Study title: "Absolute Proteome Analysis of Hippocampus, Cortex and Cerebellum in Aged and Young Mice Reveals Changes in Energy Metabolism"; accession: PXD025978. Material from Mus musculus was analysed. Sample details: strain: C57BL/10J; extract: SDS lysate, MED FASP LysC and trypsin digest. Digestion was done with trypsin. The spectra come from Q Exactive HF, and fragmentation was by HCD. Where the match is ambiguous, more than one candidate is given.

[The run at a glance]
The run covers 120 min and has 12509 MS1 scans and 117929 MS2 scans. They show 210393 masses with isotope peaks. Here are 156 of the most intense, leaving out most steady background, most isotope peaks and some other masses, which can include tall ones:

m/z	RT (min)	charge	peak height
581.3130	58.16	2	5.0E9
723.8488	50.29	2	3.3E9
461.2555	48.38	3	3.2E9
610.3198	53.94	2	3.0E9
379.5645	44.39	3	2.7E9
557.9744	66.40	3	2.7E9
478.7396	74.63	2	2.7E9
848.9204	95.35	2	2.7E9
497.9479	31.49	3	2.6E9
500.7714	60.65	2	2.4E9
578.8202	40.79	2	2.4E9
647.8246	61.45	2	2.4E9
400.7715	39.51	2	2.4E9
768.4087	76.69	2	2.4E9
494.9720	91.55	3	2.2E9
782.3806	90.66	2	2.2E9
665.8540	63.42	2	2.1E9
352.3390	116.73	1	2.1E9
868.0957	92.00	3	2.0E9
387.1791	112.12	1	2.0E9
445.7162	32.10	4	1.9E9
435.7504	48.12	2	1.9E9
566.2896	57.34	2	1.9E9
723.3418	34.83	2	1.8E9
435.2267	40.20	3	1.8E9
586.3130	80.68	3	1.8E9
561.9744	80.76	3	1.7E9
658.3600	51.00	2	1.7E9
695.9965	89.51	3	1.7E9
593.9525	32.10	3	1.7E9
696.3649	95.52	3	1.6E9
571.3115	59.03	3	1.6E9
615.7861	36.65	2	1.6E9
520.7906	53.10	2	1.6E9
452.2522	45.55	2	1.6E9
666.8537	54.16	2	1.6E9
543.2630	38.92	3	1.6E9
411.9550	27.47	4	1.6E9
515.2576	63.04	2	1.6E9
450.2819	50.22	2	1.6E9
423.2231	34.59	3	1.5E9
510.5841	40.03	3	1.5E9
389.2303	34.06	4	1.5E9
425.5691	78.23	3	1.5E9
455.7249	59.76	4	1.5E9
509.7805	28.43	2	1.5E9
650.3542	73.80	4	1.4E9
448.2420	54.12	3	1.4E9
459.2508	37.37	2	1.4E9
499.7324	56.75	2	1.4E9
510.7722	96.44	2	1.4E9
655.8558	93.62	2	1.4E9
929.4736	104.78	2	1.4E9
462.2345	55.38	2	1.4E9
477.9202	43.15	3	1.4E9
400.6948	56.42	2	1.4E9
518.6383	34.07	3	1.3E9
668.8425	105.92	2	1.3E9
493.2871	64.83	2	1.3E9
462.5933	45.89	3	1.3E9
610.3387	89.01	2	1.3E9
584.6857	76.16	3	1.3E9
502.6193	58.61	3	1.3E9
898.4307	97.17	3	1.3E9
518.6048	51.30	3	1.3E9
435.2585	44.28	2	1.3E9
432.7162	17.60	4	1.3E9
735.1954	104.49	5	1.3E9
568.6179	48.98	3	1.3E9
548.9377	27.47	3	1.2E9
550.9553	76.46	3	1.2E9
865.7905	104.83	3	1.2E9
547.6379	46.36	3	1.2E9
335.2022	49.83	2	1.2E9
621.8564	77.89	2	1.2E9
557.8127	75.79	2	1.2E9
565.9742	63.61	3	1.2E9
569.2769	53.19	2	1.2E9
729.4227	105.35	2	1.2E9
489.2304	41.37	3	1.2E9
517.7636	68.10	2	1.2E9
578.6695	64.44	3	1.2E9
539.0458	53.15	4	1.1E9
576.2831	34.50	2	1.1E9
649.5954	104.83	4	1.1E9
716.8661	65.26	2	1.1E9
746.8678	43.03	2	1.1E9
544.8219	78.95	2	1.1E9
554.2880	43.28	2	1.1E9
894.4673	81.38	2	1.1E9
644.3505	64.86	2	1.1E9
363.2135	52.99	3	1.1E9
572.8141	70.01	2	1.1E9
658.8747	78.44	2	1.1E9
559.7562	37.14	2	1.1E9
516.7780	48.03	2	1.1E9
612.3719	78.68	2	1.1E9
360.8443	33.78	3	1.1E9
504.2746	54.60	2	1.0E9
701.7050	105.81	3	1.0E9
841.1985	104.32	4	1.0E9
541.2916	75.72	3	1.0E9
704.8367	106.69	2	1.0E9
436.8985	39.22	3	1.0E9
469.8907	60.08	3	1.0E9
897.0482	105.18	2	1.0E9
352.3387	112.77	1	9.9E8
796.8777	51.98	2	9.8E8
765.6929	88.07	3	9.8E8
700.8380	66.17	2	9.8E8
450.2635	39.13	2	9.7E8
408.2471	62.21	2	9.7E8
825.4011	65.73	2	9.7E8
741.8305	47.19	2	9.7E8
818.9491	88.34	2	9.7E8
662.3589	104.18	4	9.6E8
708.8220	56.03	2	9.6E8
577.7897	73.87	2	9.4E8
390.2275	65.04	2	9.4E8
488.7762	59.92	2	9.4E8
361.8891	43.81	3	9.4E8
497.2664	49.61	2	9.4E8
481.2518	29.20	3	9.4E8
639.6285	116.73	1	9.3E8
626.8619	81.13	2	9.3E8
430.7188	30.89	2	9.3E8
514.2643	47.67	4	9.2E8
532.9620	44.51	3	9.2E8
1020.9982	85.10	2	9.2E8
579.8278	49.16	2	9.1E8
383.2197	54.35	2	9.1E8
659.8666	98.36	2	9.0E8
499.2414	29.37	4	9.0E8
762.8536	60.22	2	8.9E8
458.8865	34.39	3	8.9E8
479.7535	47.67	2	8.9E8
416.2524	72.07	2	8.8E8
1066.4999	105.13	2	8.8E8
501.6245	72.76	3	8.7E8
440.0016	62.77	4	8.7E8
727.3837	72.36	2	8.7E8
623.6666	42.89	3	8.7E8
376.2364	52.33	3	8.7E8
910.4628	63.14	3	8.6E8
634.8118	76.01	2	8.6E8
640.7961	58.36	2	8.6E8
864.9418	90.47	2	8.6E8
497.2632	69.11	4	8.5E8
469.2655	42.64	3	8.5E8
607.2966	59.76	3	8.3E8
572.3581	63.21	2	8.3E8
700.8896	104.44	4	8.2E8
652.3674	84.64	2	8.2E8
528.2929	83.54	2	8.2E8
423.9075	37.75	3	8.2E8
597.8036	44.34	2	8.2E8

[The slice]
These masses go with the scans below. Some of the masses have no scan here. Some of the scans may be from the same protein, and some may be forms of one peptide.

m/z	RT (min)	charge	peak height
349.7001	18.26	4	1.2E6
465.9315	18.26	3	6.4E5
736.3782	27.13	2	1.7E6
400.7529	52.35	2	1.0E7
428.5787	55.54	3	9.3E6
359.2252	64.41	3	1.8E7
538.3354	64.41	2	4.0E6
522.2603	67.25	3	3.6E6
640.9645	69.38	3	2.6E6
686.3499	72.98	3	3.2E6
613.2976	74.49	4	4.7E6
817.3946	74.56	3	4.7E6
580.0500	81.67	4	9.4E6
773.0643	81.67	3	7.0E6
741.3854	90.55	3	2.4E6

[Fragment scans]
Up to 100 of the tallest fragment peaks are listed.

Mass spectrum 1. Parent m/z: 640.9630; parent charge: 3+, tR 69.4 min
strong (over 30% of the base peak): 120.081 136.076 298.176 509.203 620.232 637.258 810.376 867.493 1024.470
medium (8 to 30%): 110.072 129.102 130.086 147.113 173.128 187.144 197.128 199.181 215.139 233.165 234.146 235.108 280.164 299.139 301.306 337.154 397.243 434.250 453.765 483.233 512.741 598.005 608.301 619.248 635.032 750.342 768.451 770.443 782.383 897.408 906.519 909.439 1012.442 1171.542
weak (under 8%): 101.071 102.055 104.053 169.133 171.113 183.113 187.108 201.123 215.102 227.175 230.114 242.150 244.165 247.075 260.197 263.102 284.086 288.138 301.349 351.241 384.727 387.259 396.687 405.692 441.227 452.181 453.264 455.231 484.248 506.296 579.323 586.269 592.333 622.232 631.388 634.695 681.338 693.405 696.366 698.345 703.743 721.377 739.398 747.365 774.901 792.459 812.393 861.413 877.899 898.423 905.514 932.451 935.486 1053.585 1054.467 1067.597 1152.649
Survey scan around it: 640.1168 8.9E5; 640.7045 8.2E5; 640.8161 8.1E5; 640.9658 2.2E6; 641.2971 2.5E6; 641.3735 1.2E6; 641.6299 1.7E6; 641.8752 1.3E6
Likeliest peptide: YYRPTEVDFLQGDCSK
Match confidence: 0.99
Fragment ions:
m/z 147.113: y1
m/z 234.146: y2
m/z 337.154: y3
m/z 452.181: y4
m/z 509.203: y5
m/z 637.258: y6
m/z 750.342: y7
m/z 897.408: y8
m/z 1012.442: y9
m/z 483.233: b3
m/z 681.338: b5
m/z 810.376: b6
m/z 405.692: b6++
m/z 909.439: b7
m/z 455.231: b7++
m/z 1024.470: b8
m/z 512.741: b8++
m/z 1171.542: b9
m/z 586.269: b9++
m/z 129.102: y1-H2O
m/z 130.086: y1-NH3
m/z 619.248: y6-H2O
m/z 620.232: y6-NH3
m/z 396.687: b6-H2O++
m/z 698.345: b11-NH3++
m/z 299.139: a2
m/z 782.383: a6
m/z 187.108: internal-VD-CO
m/z 215.102: internal-VD
m/z 235.108: internal-DF-CO
m/z 242.150: internal-LQ
m/z 263.102: internal-DF
m/z 484.248: internal-RPTE
m/z 101.071: Q immonium
m/z 102.055: E immonium
m/z 120.081: F immonium
m/z 136.076: Y immonium

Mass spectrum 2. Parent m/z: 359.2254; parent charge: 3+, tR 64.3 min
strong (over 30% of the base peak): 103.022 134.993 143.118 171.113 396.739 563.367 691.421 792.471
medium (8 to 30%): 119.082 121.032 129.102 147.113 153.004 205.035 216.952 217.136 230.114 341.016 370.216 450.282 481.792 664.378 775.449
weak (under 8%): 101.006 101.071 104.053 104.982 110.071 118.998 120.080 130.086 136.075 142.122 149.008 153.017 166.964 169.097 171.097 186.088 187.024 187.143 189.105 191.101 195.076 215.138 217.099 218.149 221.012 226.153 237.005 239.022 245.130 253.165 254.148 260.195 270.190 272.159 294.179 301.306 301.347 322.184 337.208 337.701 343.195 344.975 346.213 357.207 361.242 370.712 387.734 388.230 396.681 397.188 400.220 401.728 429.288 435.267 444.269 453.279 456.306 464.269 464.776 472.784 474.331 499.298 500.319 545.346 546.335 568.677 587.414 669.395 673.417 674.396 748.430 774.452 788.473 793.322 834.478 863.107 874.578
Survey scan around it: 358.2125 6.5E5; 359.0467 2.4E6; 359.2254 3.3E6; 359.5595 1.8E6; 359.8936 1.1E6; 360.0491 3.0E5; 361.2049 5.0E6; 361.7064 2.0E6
Likeliest peptide: LGITQLRFK
Match confidence: 0.99
Fragment ions:
m/z 147.113: y1
m/z 294.179: y2
m/z 450.282: y3
m/z 563.367: y4
m/z 691.421: y5
m/z 346.213: y5++
m/z 792.471: y6
m/z 396.739: y6++
m/z 453.279: y7++
m/z 481.792: y8++
m/z 171.113: b2
m/z 129.102: y1-H2O
m/z 130.086: y1-NH3
m/z 546.335: y4-NH3
m/z 674.396: y5-NH3
m/z 337.701: y5-NH3++
m/z 775.449: y6-NH3
m/z 387.734: y6-H2O++
m/z 388.230: y6-NH3++
m/z 472.784: y8-H2O++
m/z 143.118: a2
m/z 187.143: internal-IT-CO
m/z 215.138: internal-IT
m/z 230.114: internal-TQ
m/z 254.148: internal-GIT-H2O
m/z 270.190: internal-LR
m/z 272.159: internal-GIT
m/z 343.195: internal-ITQ
m/z 400.220: internal-GITQ
m/z 499.298: internal-TQLR
m/z 101.071: Q immonium
m/z 120.080: F immonium

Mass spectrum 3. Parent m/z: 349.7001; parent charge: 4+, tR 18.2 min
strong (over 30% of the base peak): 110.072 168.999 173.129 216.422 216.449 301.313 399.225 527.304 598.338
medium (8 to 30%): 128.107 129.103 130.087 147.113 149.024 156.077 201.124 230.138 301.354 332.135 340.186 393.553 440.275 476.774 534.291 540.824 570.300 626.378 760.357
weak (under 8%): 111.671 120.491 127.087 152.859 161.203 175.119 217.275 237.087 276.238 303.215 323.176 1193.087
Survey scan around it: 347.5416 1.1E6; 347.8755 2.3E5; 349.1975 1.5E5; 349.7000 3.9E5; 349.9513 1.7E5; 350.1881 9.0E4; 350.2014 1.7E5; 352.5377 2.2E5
Likeliest peptide: SLDGRLQVSHRK
Match confidence: 0.99
Fragment ions:
m/z 147.113: y1
m/z 303.215: y2
m/z 440.275: y3
m/z 527.304: y4
m/z 626.378: y5
m/z 540.824: y9++
m/z 598.338: y10++
m/z 399.225: y10+++
m/z 201.124: b2
m/z 129.103: y1-H2O
m/z 130.087: y1-NH3
m/z 173.129: a2
m/z 110.072: H immonium

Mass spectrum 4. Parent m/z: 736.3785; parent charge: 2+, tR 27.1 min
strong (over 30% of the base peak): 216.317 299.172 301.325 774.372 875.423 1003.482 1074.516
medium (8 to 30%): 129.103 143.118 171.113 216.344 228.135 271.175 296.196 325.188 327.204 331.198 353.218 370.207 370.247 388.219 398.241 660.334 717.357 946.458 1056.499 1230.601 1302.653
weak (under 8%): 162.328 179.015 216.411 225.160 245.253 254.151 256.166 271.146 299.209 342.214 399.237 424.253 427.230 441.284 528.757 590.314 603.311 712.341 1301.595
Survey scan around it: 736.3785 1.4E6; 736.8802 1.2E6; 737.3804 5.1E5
Likeliest peptide: VAAGVAGATGGGGGTGPSK
Match confidence: 0.99
Fragment ions:
m/z 331.198: y3
m/z 388.219: y4
m/z 603.311: y7
m/z 660.334: y8
m/z 717.357: y9
m/z 774.372: y10
m/z 875.423: y11
m/z 946.458: y12
m/z 1003.482: y13
m/z 1074.516: y14
m/z 1230.601: y16
m/z 171.113: b2
m/z 299.172: b4
m/z 398.241: b5
m/z 129.103: y1-H2O
m/z 370.207: y4-H2O
m/z 1056.499: y14-H2O
m/z 528.757: y14-H2O++
m/z 143.118: a2
m/z 271.175: a4
m/z 370.247: a5
m/z 228.135: internal-AGV

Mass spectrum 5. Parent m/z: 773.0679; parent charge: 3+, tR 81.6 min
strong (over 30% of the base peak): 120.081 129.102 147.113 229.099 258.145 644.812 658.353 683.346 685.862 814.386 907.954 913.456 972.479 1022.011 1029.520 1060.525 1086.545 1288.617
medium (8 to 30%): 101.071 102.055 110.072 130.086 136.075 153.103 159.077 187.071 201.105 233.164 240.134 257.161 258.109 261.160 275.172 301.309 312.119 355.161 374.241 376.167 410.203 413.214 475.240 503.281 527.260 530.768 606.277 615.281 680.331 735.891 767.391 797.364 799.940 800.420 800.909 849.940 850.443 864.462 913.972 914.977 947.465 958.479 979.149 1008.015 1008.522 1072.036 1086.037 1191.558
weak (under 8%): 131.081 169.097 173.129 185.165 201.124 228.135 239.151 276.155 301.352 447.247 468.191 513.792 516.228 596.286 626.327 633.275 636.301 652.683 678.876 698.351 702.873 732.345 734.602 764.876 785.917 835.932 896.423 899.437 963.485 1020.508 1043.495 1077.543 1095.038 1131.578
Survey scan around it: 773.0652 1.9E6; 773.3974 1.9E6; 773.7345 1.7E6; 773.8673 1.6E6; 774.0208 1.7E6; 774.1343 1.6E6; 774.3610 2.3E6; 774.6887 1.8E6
Likeliest peptide: SAADGPRVFRVVDSIEDEVQK
Match confidence: 0.90
Fragment ions:
m/z 147.113: y1
m/z 275.172: y2
m/z 374.241: y3
m/z 503.281: y4
m/z 947.465: y8
m/z 159.077: b2
m/z 685.862: b13++
m/z 785.917: b15++
m/z 850.443: b16++
m/z 907.954: b17++
m/z 972.479: b18++
m/z 1022.011: b19++
m/z 1086.037: b20++
m/z 129.102: y1-H2O
m/z 130.086: y1-NH3
m/z 257.161: y2-H2O
m/z 258.145: y2-NH3
m/z 899.437: b17-NH3++
m/z 131.081: a2
m/z 767.391: precursor-NH3+++
m/z 258.109: internal-AAD
m/z 101.071: Q immonium
m/z 102.055: E immonium
m/z 120.081: F immonium
m/z 1086.545: b20++ iso1

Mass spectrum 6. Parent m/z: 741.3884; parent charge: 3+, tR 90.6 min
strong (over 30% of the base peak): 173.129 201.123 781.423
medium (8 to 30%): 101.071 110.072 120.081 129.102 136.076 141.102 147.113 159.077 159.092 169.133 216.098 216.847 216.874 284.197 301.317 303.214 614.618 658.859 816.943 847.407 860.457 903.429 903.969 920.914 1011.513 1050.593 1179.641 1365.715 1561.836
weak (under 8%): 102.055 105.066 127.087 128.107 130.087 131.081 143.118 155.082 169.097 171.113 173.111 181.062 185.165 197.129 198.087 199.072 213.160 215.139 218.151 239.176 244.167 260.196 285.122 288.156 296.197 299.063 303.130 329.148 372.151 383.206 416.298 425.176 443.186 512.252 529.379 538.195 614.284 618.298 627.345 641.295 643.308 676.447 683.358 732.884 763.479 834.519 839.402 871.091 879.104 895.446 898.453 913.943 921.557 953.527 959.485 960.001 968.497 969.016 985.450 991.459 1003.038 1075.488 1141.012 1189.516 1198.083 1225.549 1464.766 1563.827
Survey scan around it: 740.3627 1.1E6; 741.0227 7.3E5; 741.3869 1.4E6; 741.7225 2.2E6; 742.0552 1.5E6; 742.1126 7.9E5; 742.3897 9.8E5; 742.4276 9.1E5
Likeliest peptide: TVSQSSAPVWEESASFLIRK
Match confidence: 0.99
Fragment ions:
m/z 147.113: y1
m/z 303.214: y2
m/z 416.298: y3
m/z 529.379: y4
m/z 676.447: y5
m/z 763.479: y6
m/z 834.519: y7
m/z 921.557: y8
m/z 1050.593: y9
m/z 1179.641: y10
m/z 1365.715: y11
m/z 683.358: y11++
m/z 1464.766: y12
m/z 732.884: y12++
m/z 1561.836: y13
m/z 781.423: y13++
m/z 816.943: y14++
m/z 860.457: y15++
m/z 903.969: y16++
m/z 1011.513: y18++
m/z 201.123: b2
m/z 288.156: b3
m/z 129.102: y1-H2O
m/z 130.087: y1-NH3
m/z 895.446: y16-NH3++
m/z 959.485: y17-NH3++
m/z 643.308: b7-H2O
m/z 173.129: a2
m/z 131.081: internal-SA-CO
m/z 141.102: internal-AP-CO
m/z 159.077: internal-SA
m/z 169.097: internal-AP
m/z 169.133: internal-PV-CO
m/z 197.129: internal-PV
m/z 198.087: internal-SQ-H2O
m/z 216.098: internal-SQ
m/z 285.122: internal-SQS-H2O
m/z 303.130: internal-SQS
m/z 383.206: internal-PVW
m/z 512.252: internal-PVWE
m/z 641.295: internal-PVWEE
m/z 101.071: Q immonium
m/z 102.055: E immonium
m/z 120.081: F immonium
m/z 159.092: W immonium

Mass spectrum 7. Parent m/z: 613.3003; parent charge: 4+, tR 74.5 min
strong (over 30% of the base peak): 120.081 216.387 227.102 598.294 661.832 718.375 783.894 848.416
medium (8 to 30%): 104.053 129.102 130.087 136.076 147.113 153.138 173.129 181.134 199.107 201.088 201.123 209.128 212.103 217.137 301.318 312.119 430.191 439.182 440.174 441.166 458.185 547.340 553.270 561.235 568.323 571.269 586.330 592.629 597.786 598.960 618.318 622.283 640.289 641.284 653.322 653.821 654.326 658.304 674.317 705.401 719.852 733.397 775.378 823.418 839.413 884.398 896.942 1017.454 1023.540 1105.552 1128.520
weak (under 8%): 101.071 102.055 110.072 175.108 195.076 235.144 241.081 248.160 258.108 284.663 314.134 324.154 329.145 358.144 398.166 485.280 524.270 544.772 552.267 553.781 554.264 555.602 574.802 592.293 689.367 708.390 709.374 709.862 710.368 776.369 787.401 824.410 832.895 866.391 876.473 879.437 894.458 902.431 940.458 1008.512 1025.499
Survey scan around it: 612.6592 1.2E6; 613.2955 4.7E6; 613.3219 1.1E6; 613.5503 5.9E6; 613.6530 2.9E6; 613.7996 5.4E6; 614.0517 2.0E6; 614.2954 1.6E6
Likeliest peptide: QEAELSPEMISSGSWRDRPFK
Match confidence: 0.99
Fragment ions:
m/z 147.113: y1
m/z 547.340: y4
m/z 574.802: y9++
m/z 618.318: y10++
m/z 661.832: y11++
m/z 718.375: y12++
m/z 783.894: y13++
m/z 848.416: y14++
m/z 896.942: y15++
m/z 598.294: y15+++
m/z 940.458: y16++
m/z 258.108: b2
m/z 329.145: b3
m/z 458.185: b4
m/z 571.269: b5
m/z 658.304: b6
m/z 884.398: b8
m/z 1128.520: b10
m/z 129.102: y1-H2O
m/z 130.087: y1-NH3
m/z 653.322: y11-NH3++
m/z 709.374: y12-H2O++
m/z 709.862: y12-NH3++
m/z 775.378: y13-NH3++
m/z 839.413: y14-H2O++
m/z 241.081: b2-NH3
m/z 312.119: b3-NH3
m/z 440.174: b4-H2O
m/z 441.166: b4-NH3
m/z 640.289: b6-H2O
m/z 866.391: b8-H2O
m/z 101.071: a1
m/z 430.191: a4
m/z 173.129: internal-LS-CO
m/z 199.107: internal-PE-CO
m/z 201.088: internal-EA
m/z 201.123: internal-LS
m/z 227.102: internal-PE
m/z 314.134: internal-SPE
m/z 358.144: internal-PEM
m/z 102.055: E immonium
m/z 104.053: M immonium
m/z 120.081: F immonium
m/z 653.821: y11-NH3++ iso1
m/z 710.368: y12-NH3++ iso1

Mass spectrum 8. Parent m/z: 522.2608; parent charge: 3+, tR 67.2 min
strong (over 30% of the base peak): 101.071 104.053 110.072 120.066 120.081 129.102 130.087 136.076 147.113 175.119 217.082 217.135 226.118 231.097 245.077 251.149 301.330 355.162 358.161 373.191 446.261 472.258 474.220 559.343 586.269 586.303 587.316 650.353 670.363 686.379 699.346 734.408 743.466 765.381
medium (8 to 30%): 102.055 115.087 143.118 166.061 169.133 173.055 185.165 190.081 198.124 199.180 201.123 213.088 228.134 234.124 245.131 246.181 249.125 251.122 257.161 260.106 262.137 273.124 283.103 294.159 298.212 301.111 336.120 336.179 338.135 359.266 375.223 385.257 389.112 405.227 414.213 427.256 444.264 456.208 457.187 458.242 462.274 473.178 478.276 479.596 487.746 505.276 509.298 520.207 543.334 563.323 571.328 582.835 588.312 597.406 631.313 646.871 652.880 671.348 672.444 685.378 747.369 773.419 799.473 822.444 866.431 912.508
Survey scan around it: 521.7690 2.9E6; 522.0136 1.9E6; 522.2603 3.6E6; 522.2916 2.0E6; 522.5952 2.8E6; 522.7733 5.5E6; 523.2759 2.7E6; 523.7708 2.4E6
Likeliest peptide: LHYGDLTDSTCLVK
Match confidence: 0.99
Fragment ions:
m/z 147.113: y1
m/z 246.181: y2
m/z 359.266: y3
m/z 462.274: y4
m/z 563.323: y5
m/z 650.353: y6
m/z 765.381: y7
m/z 866.431: y8
m/z 251.149: b2
m/z 414.213: b3
m/z 699.346: b6
m/z 129.102: y1-H2O
m/z 130.087: y1-NH3
m/z 444.264: y4-H2O
m/z 747.369: y7-H2O
m/z 671.348: a6
m/z 110.072: H immonium
m/z 136.076: Y immonium

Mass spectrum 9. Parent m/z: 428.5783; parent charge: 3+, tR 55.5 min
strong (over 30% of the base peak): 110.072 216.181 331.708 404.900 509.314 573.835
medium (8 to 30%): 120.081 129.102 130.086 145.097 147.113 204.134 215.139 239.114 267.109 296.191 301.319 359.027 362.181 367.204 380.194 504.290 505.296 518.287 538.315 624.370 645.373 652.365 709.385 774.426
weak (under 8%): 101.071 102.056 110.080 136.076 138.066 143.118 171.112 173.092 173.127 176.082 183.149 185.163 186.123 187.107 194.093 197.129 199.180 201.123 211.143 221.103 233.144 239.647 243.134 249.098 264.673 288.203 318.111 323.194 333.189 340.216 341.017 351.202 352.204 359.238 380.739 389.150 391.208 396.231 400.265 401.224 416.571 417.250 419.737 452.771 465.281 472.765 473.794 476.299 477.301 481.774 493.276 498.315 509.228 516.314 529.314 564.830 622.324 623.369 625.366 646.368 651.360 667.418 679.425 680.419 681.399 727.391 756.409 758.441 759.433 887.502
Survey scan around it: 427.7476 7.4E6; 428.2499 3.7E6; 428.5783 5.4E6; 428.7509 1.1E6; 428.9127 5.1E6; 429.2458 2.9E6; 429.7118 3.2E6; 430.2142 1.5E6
Likeliest peptide: EHLELFARLR
Match confidence: 0.90
Fragment ions:
m/z 288.203: y2
m/z 331.708: y5++
m/z 452.771: y7++
m/z 509.314: y8++
m/z 267.109: b2
m/z 380.194: b3
m/z 509.228: b4
m/z 622.324: b5
m/z 498.315: y4-NH3
m/z 323.194: y5-NH3++
m/z 887.502: y7-NH3
m/z 249.098: b2-H2O
m/z 362.181: b3-H2O
m/z 102.056: a1
m/z 239.114: a2
m/z 493.276: internal-HLEL
m/z 110.072: H immonium
m/z 120.081: F immonium
Further peaks fit a co-eluting peptide: RFSLFGK/2 at m/z 427.75, with y1 147.113, y2 204.134, y3 351.202, b3 391.208, b4 504.290, b5 651.360

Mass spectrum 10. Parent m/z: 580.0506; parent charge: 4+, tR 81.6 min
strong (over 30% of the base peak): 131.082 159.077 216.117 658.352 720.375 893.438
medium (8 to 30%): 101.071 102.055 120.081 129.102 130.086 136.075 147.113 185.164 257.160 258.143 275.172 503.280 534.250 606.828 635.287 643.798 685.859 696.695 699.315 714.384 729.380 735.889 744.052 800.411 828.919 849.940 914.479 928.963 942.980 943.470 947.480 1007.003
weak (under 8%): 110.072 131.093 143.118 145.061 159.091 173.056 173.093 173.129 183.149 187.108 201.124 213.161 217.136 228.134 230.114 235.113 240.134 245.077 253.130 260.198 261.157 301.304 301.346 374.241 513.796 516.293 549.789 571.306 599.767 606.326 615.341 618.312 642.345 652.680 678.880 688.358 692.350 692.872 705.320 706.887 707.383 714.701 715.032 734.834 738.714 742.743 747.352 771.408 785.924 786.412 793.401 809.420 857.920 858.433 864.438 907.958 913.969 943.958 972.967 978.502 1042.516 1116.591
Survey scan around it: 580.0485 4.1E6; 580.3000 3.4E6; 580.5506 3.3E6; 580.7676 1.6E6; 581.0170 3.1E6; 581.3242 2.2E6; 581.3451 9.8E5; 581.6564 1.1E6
The same neutral mass as scan 5, at another charge and at about the same time. Recurring here: that scan's b13++, b15++, b17++, y1, y2, y3, y4 and y8.
Likeliest peptide: SAADGPRVFRVVDSIEDEVQK
Match confidence: 0.99
Fragment ions:
m/z 147.113: y1
m/z 275.172: y2
m/z 374.241: y3
m/z 503.280: y4
m/z 618.312: y5
m/z 747.352: y6
m/z 947.480: y8
m/z 658.352: y17+++
m/z 696.695: y18+++
m/z 720.375: y19+++
m/z 744.052: y20+++
m/z 159.077: b2
m/z 230.114: b3
m/z 685.859: b13++
m/z 729.380: b14++
m/z 785.924: b15++
m/z 907.958: b17++
m/z 129.102: y1-H2O
m/z 130.086: y1-NH3
m/z 257.160: y2-H2O
m/z 258.143: y2-NH3
m/z 978.502: y17-NH3++
m/z 131.082: a2
m/z 145.061: internal-DG-CO
m/z 173.056: internal-DG
m/z 173.129: internal-SI-CO
m/z 201.124: internal-SI
m/z 228.134: internal-VQ
m/z 245.077: internal-ED
m/z 101.071: Q immonium
m/z 102.055: E immonium
m/z 120.081: F immonium

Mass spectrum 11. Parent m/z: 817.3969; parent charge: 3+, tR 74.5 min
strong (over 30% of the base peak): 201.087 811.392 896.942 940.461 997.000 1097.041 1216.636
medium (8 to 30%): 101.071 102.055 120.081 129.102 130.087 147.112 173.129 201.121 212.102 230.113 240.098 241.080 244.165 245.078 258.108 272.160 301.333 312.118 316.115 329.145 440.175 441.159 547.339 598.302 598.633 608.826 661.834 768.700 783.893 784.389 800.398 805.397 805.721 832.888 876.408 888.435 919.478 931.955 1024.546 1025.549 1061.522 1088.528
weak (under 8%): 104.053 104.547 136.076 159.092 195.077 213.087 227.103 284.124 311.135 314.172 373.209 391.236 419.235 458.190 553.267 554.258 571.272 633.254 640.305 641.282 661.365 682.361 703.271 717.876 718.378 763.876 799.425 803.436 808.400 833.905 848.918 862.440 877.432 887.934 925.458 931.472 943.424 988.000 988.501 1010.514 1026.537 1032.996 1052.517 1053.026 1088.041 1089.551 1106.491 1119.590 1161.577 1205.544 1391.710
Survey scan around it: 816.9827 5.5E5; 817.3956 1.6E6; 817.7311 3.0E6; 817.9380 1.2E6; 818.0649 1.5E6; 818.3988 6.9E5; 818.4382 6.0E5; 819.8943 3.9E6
The same neutral mass as scan 7, in a different charge state and at about the same time. The peaks in common include that scan's b5, y1, y4, y11++, y12++, y13++, y15++ and y16++.
Likeliest peptide: QEAELSPEMISSGSWRDRPFK
Match confidence: 0.99
Fragment ions:
m/z 147.112: y1
m/z 391.236: y3
m/z 547.339: y4
m/z 661.834: y11++
m/z 718.378: y12++
m/z 783.893: y13++
m/z 896.942: y15++
m/z 940.461: y16++
m/z 997.000: y17++
m/z 1061.522: y18++
m/z 1097.041: y19++
m/z 1161.577: y20++
m/z 258.108: b2
m/z 329.145: b3
m/z 458.190: b4
m/z 571.272: b5
m/z 129.102: y1-H2O
m/z 130.087: y1-NH3
m/z 887.934: y15-H2O++
m/z 888.435: y15-NH3++
m/z 931.955: y16-NH3++
m/z 988.000: y17-H2O++
m/z 1052.517: y18-H2O++
m/z 1088.041: y19-H2O++
m/z 1088.528: y19-NH3++
m/z 240.098: b2-H2O
m/z 241.080: b2-NH3
m/z 311.135: b3-H2O
m/z 312.118: b3-NH3
m/z 440.175: b4-H2O
m/z 441.159: b4-NH3
m/z 553.267: b5-H2O
m/z 641.282: b6-NH3
m/z 943.424: b17-H2O++
m/z 101.071: a1
m/z 230.113: a2
m/z 811.392: precursor-H2O+++
m/z 173.129: internal-LS-CO
m/z 201.087: internal-EA
m/z 201.121: internal-LS
m/z 227.103: internal-PE
m/z 314.172: internal-AEL
m/z 102.055: E immonium
m/z 104.053: M immonium
m/z 120.081: F immonium
m/z 159.092: W immonium
m/z 784.389: y13++ iso1
m/z 988.501: y17-H2O++ iso1
m/z 1053.026: y18-H2O++ iso1

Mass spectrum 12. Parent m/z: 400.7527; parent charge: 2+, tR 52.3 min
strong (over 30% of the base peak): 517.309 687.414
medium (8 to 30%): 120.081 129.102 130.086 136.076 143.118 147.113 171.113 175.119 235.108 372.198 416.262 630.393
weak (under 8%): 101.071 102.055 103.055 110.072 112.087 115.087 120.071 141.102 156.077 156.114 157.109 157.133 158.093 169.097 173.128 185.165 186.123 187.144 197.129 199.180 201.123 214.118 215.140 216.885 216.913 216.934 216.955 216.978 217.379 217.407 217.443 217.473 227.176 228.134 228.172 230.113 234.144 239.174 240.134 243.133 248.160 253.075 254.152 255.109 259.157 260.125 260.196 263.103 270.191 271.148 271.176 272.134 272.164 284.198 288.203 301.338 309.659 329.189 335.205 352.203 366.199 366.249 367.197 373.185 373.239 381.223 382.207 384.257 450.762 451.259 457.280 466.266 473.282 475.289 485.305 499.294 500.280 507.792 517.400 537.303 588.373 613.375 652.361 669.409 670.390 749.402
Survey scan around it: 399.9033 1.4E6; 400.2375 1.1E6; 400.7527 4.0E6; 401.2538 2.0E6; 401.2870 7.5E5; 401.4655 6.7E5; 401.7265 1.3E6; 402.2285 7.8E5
Compared with scan 2, this peptide measures about 275.16 Da lighter. Recurring here: that scan's b2. Shifted by that mass, divided by the ion's charge: that scan's y3 to 175.119 (y1 here), y4 to 288.203 (y2 here), y5 to 416.262 (y3 here), y6 to 517.309 (y4 here), y6++ to 259.157 (y4++ here).
Likeliest peptide: LGITQLR
Match confidence: 0.99
Fragment ions:
m/z 175.119: y1
m/z 288.203: y2
m/z 416.262: y3
m/z 517.309: y4
m/z 259.157: y4++
m/z 630.393: y5
m/z 687.414: y6
m/z 171.113: b2
m/z 284.198: b3
m/z 157.109: y1-H2O
m/z 158.093: y1-NH3
m/z 270.191: y2-H2O
m/z 271.176: y2-NH3
m/z 499.294: y4-H2O
m/z 500.280: y4-NH3
m/z 669.409: y6-H2O
m/z 670.390: y6-NH3
m/z 335.205: y6-H2O++
m/z 143.118: a2
m/z 187.144: internal-IT-CO
m/z 197.129: internal-IT-H2O
m/z 215.140: internal-IT
m/z 230.113: internal-TQ
m/z 101.071: Q immonium
m/z 112.087: R-NH3 immonium

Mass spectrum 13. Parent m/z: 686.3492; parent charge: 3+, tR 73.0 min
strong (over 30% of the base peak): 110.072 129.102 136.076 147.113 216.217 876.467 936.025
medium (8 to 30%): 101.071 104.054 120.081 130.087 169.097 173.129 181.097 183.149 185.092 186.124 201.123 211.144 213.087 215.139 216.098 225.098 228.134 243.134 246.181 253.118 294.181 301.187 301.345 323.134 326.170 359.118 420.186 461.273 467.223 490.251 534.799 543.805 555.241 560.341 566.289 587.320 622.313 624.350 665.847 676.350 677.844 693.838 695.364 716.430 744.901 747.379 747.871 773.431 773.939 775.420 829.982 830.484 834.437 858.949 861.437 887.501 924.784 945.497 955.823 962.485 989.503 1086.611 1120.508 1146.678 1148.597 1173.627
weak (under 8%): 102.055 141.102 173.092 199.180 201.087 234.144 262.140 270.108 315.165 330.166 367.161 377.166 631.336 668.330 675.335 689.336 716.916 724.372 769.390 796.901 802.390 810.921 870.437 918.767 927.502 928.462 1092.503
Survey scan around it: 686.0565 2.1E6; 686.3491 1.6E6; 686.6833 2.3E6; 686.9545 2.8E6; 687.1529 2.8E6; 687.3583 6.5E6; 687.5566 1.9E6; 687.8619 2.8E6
Likeliest peptide: EPNPMVQLSVQDVTRESK
Match confidence: 0.99
Fragment ions:
m/z 147.113: y1
m/z 234.144: y2
m/z 834.437: y7
m/z 962.485: y8
m/z 1148.597: y10
m/z 631.336: y11++
m/z 695.364: y12++
m/z 744.901: y13++
m/z 858.949: y15++
m/z 129.102: y1-H2O
m/z 130.087: y1-NH3
m/z 173.092: y3-H2O++
m/z 566.289: y10-NH3++
m/z 323.134: b3-H2O
m/z 420.186: b4-H2O
m/z 102.055: a1
m/z 101.071: Q immonium
m/z 104.054: M immonium
Further peaks fit a co-eluting peptide: HSIEVPIPRDGEYVVEVRAHSDGGDGVVSQVK/5 at m/z 686.95, with b2 225.098, y2 246.181, y4 461.273, b4 467.223, y5 560.341, y7 716.430, y10 945.497

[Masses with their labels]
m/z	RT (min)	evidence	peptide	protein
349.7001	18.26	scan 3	SLDGRLQVSHRK	Smad3 (or a close relative)
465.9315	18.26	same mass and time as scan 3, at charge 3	SLDGRLQVSHRK	Smad3 (or a close relative)
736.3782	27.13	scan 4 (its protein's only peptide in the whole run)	VAAGVAGATGGGGGTGPSK	Cbx6 (rests on one peptide)
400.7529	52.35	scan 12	LGITQLR	Farsa
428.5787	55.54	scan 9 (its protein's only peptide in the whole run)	EHLELFARLR	Abca7 (rests on one peptide)
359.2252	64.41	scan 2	LGITQLRFK	Farsa
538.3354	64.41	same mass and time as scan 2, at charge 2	LGITQLRFK	Farsa
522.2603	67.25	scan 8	LHYGDLTDSTCLVK	Gmds
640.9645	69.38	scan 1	YYRPTEVDFLQGDCSK	Gmds
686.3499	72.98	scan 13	EPNPMVQLSVQDVTRESK	Esyt1
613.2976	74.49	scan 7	QEAELSPEMISSGSWRDRPFK	Farsa
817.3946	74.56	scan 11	QEAELSPEMISSGSWRDRPFK	Farsa
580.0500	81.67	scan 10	SAADGPRVFRVVDSIEDEVQK	Farsa
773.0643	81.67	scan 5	SAADGPRVFRVVDSIEDEVQK	Farsa
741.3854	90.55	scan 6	TVSQSSAPVWEESASFLIRK	Esyt1

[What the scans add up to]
- Scans 1 and 8: 2 peptides of GDP-mannose 4,6 dehydratase (Gmds, Q8K0C9). These scans cover residues 82-95 and 323-338 of its 372 residues.
- Scans 2, 5, 7, 10, 11 and 12: 4 peptides of Phenylalanine--tRNA ligase alpha subunit (Farsa, Q8C0C7). These scans cover residues 118-138, 188-208 and 398-406 of its 508 residues.
- Scans 6 and 13: 2 peptides of Extended synaptotagmin-1 (Esyt1, Q3U7R1). These scans cover residues 488-505 and 823-842 of its 1092 residues.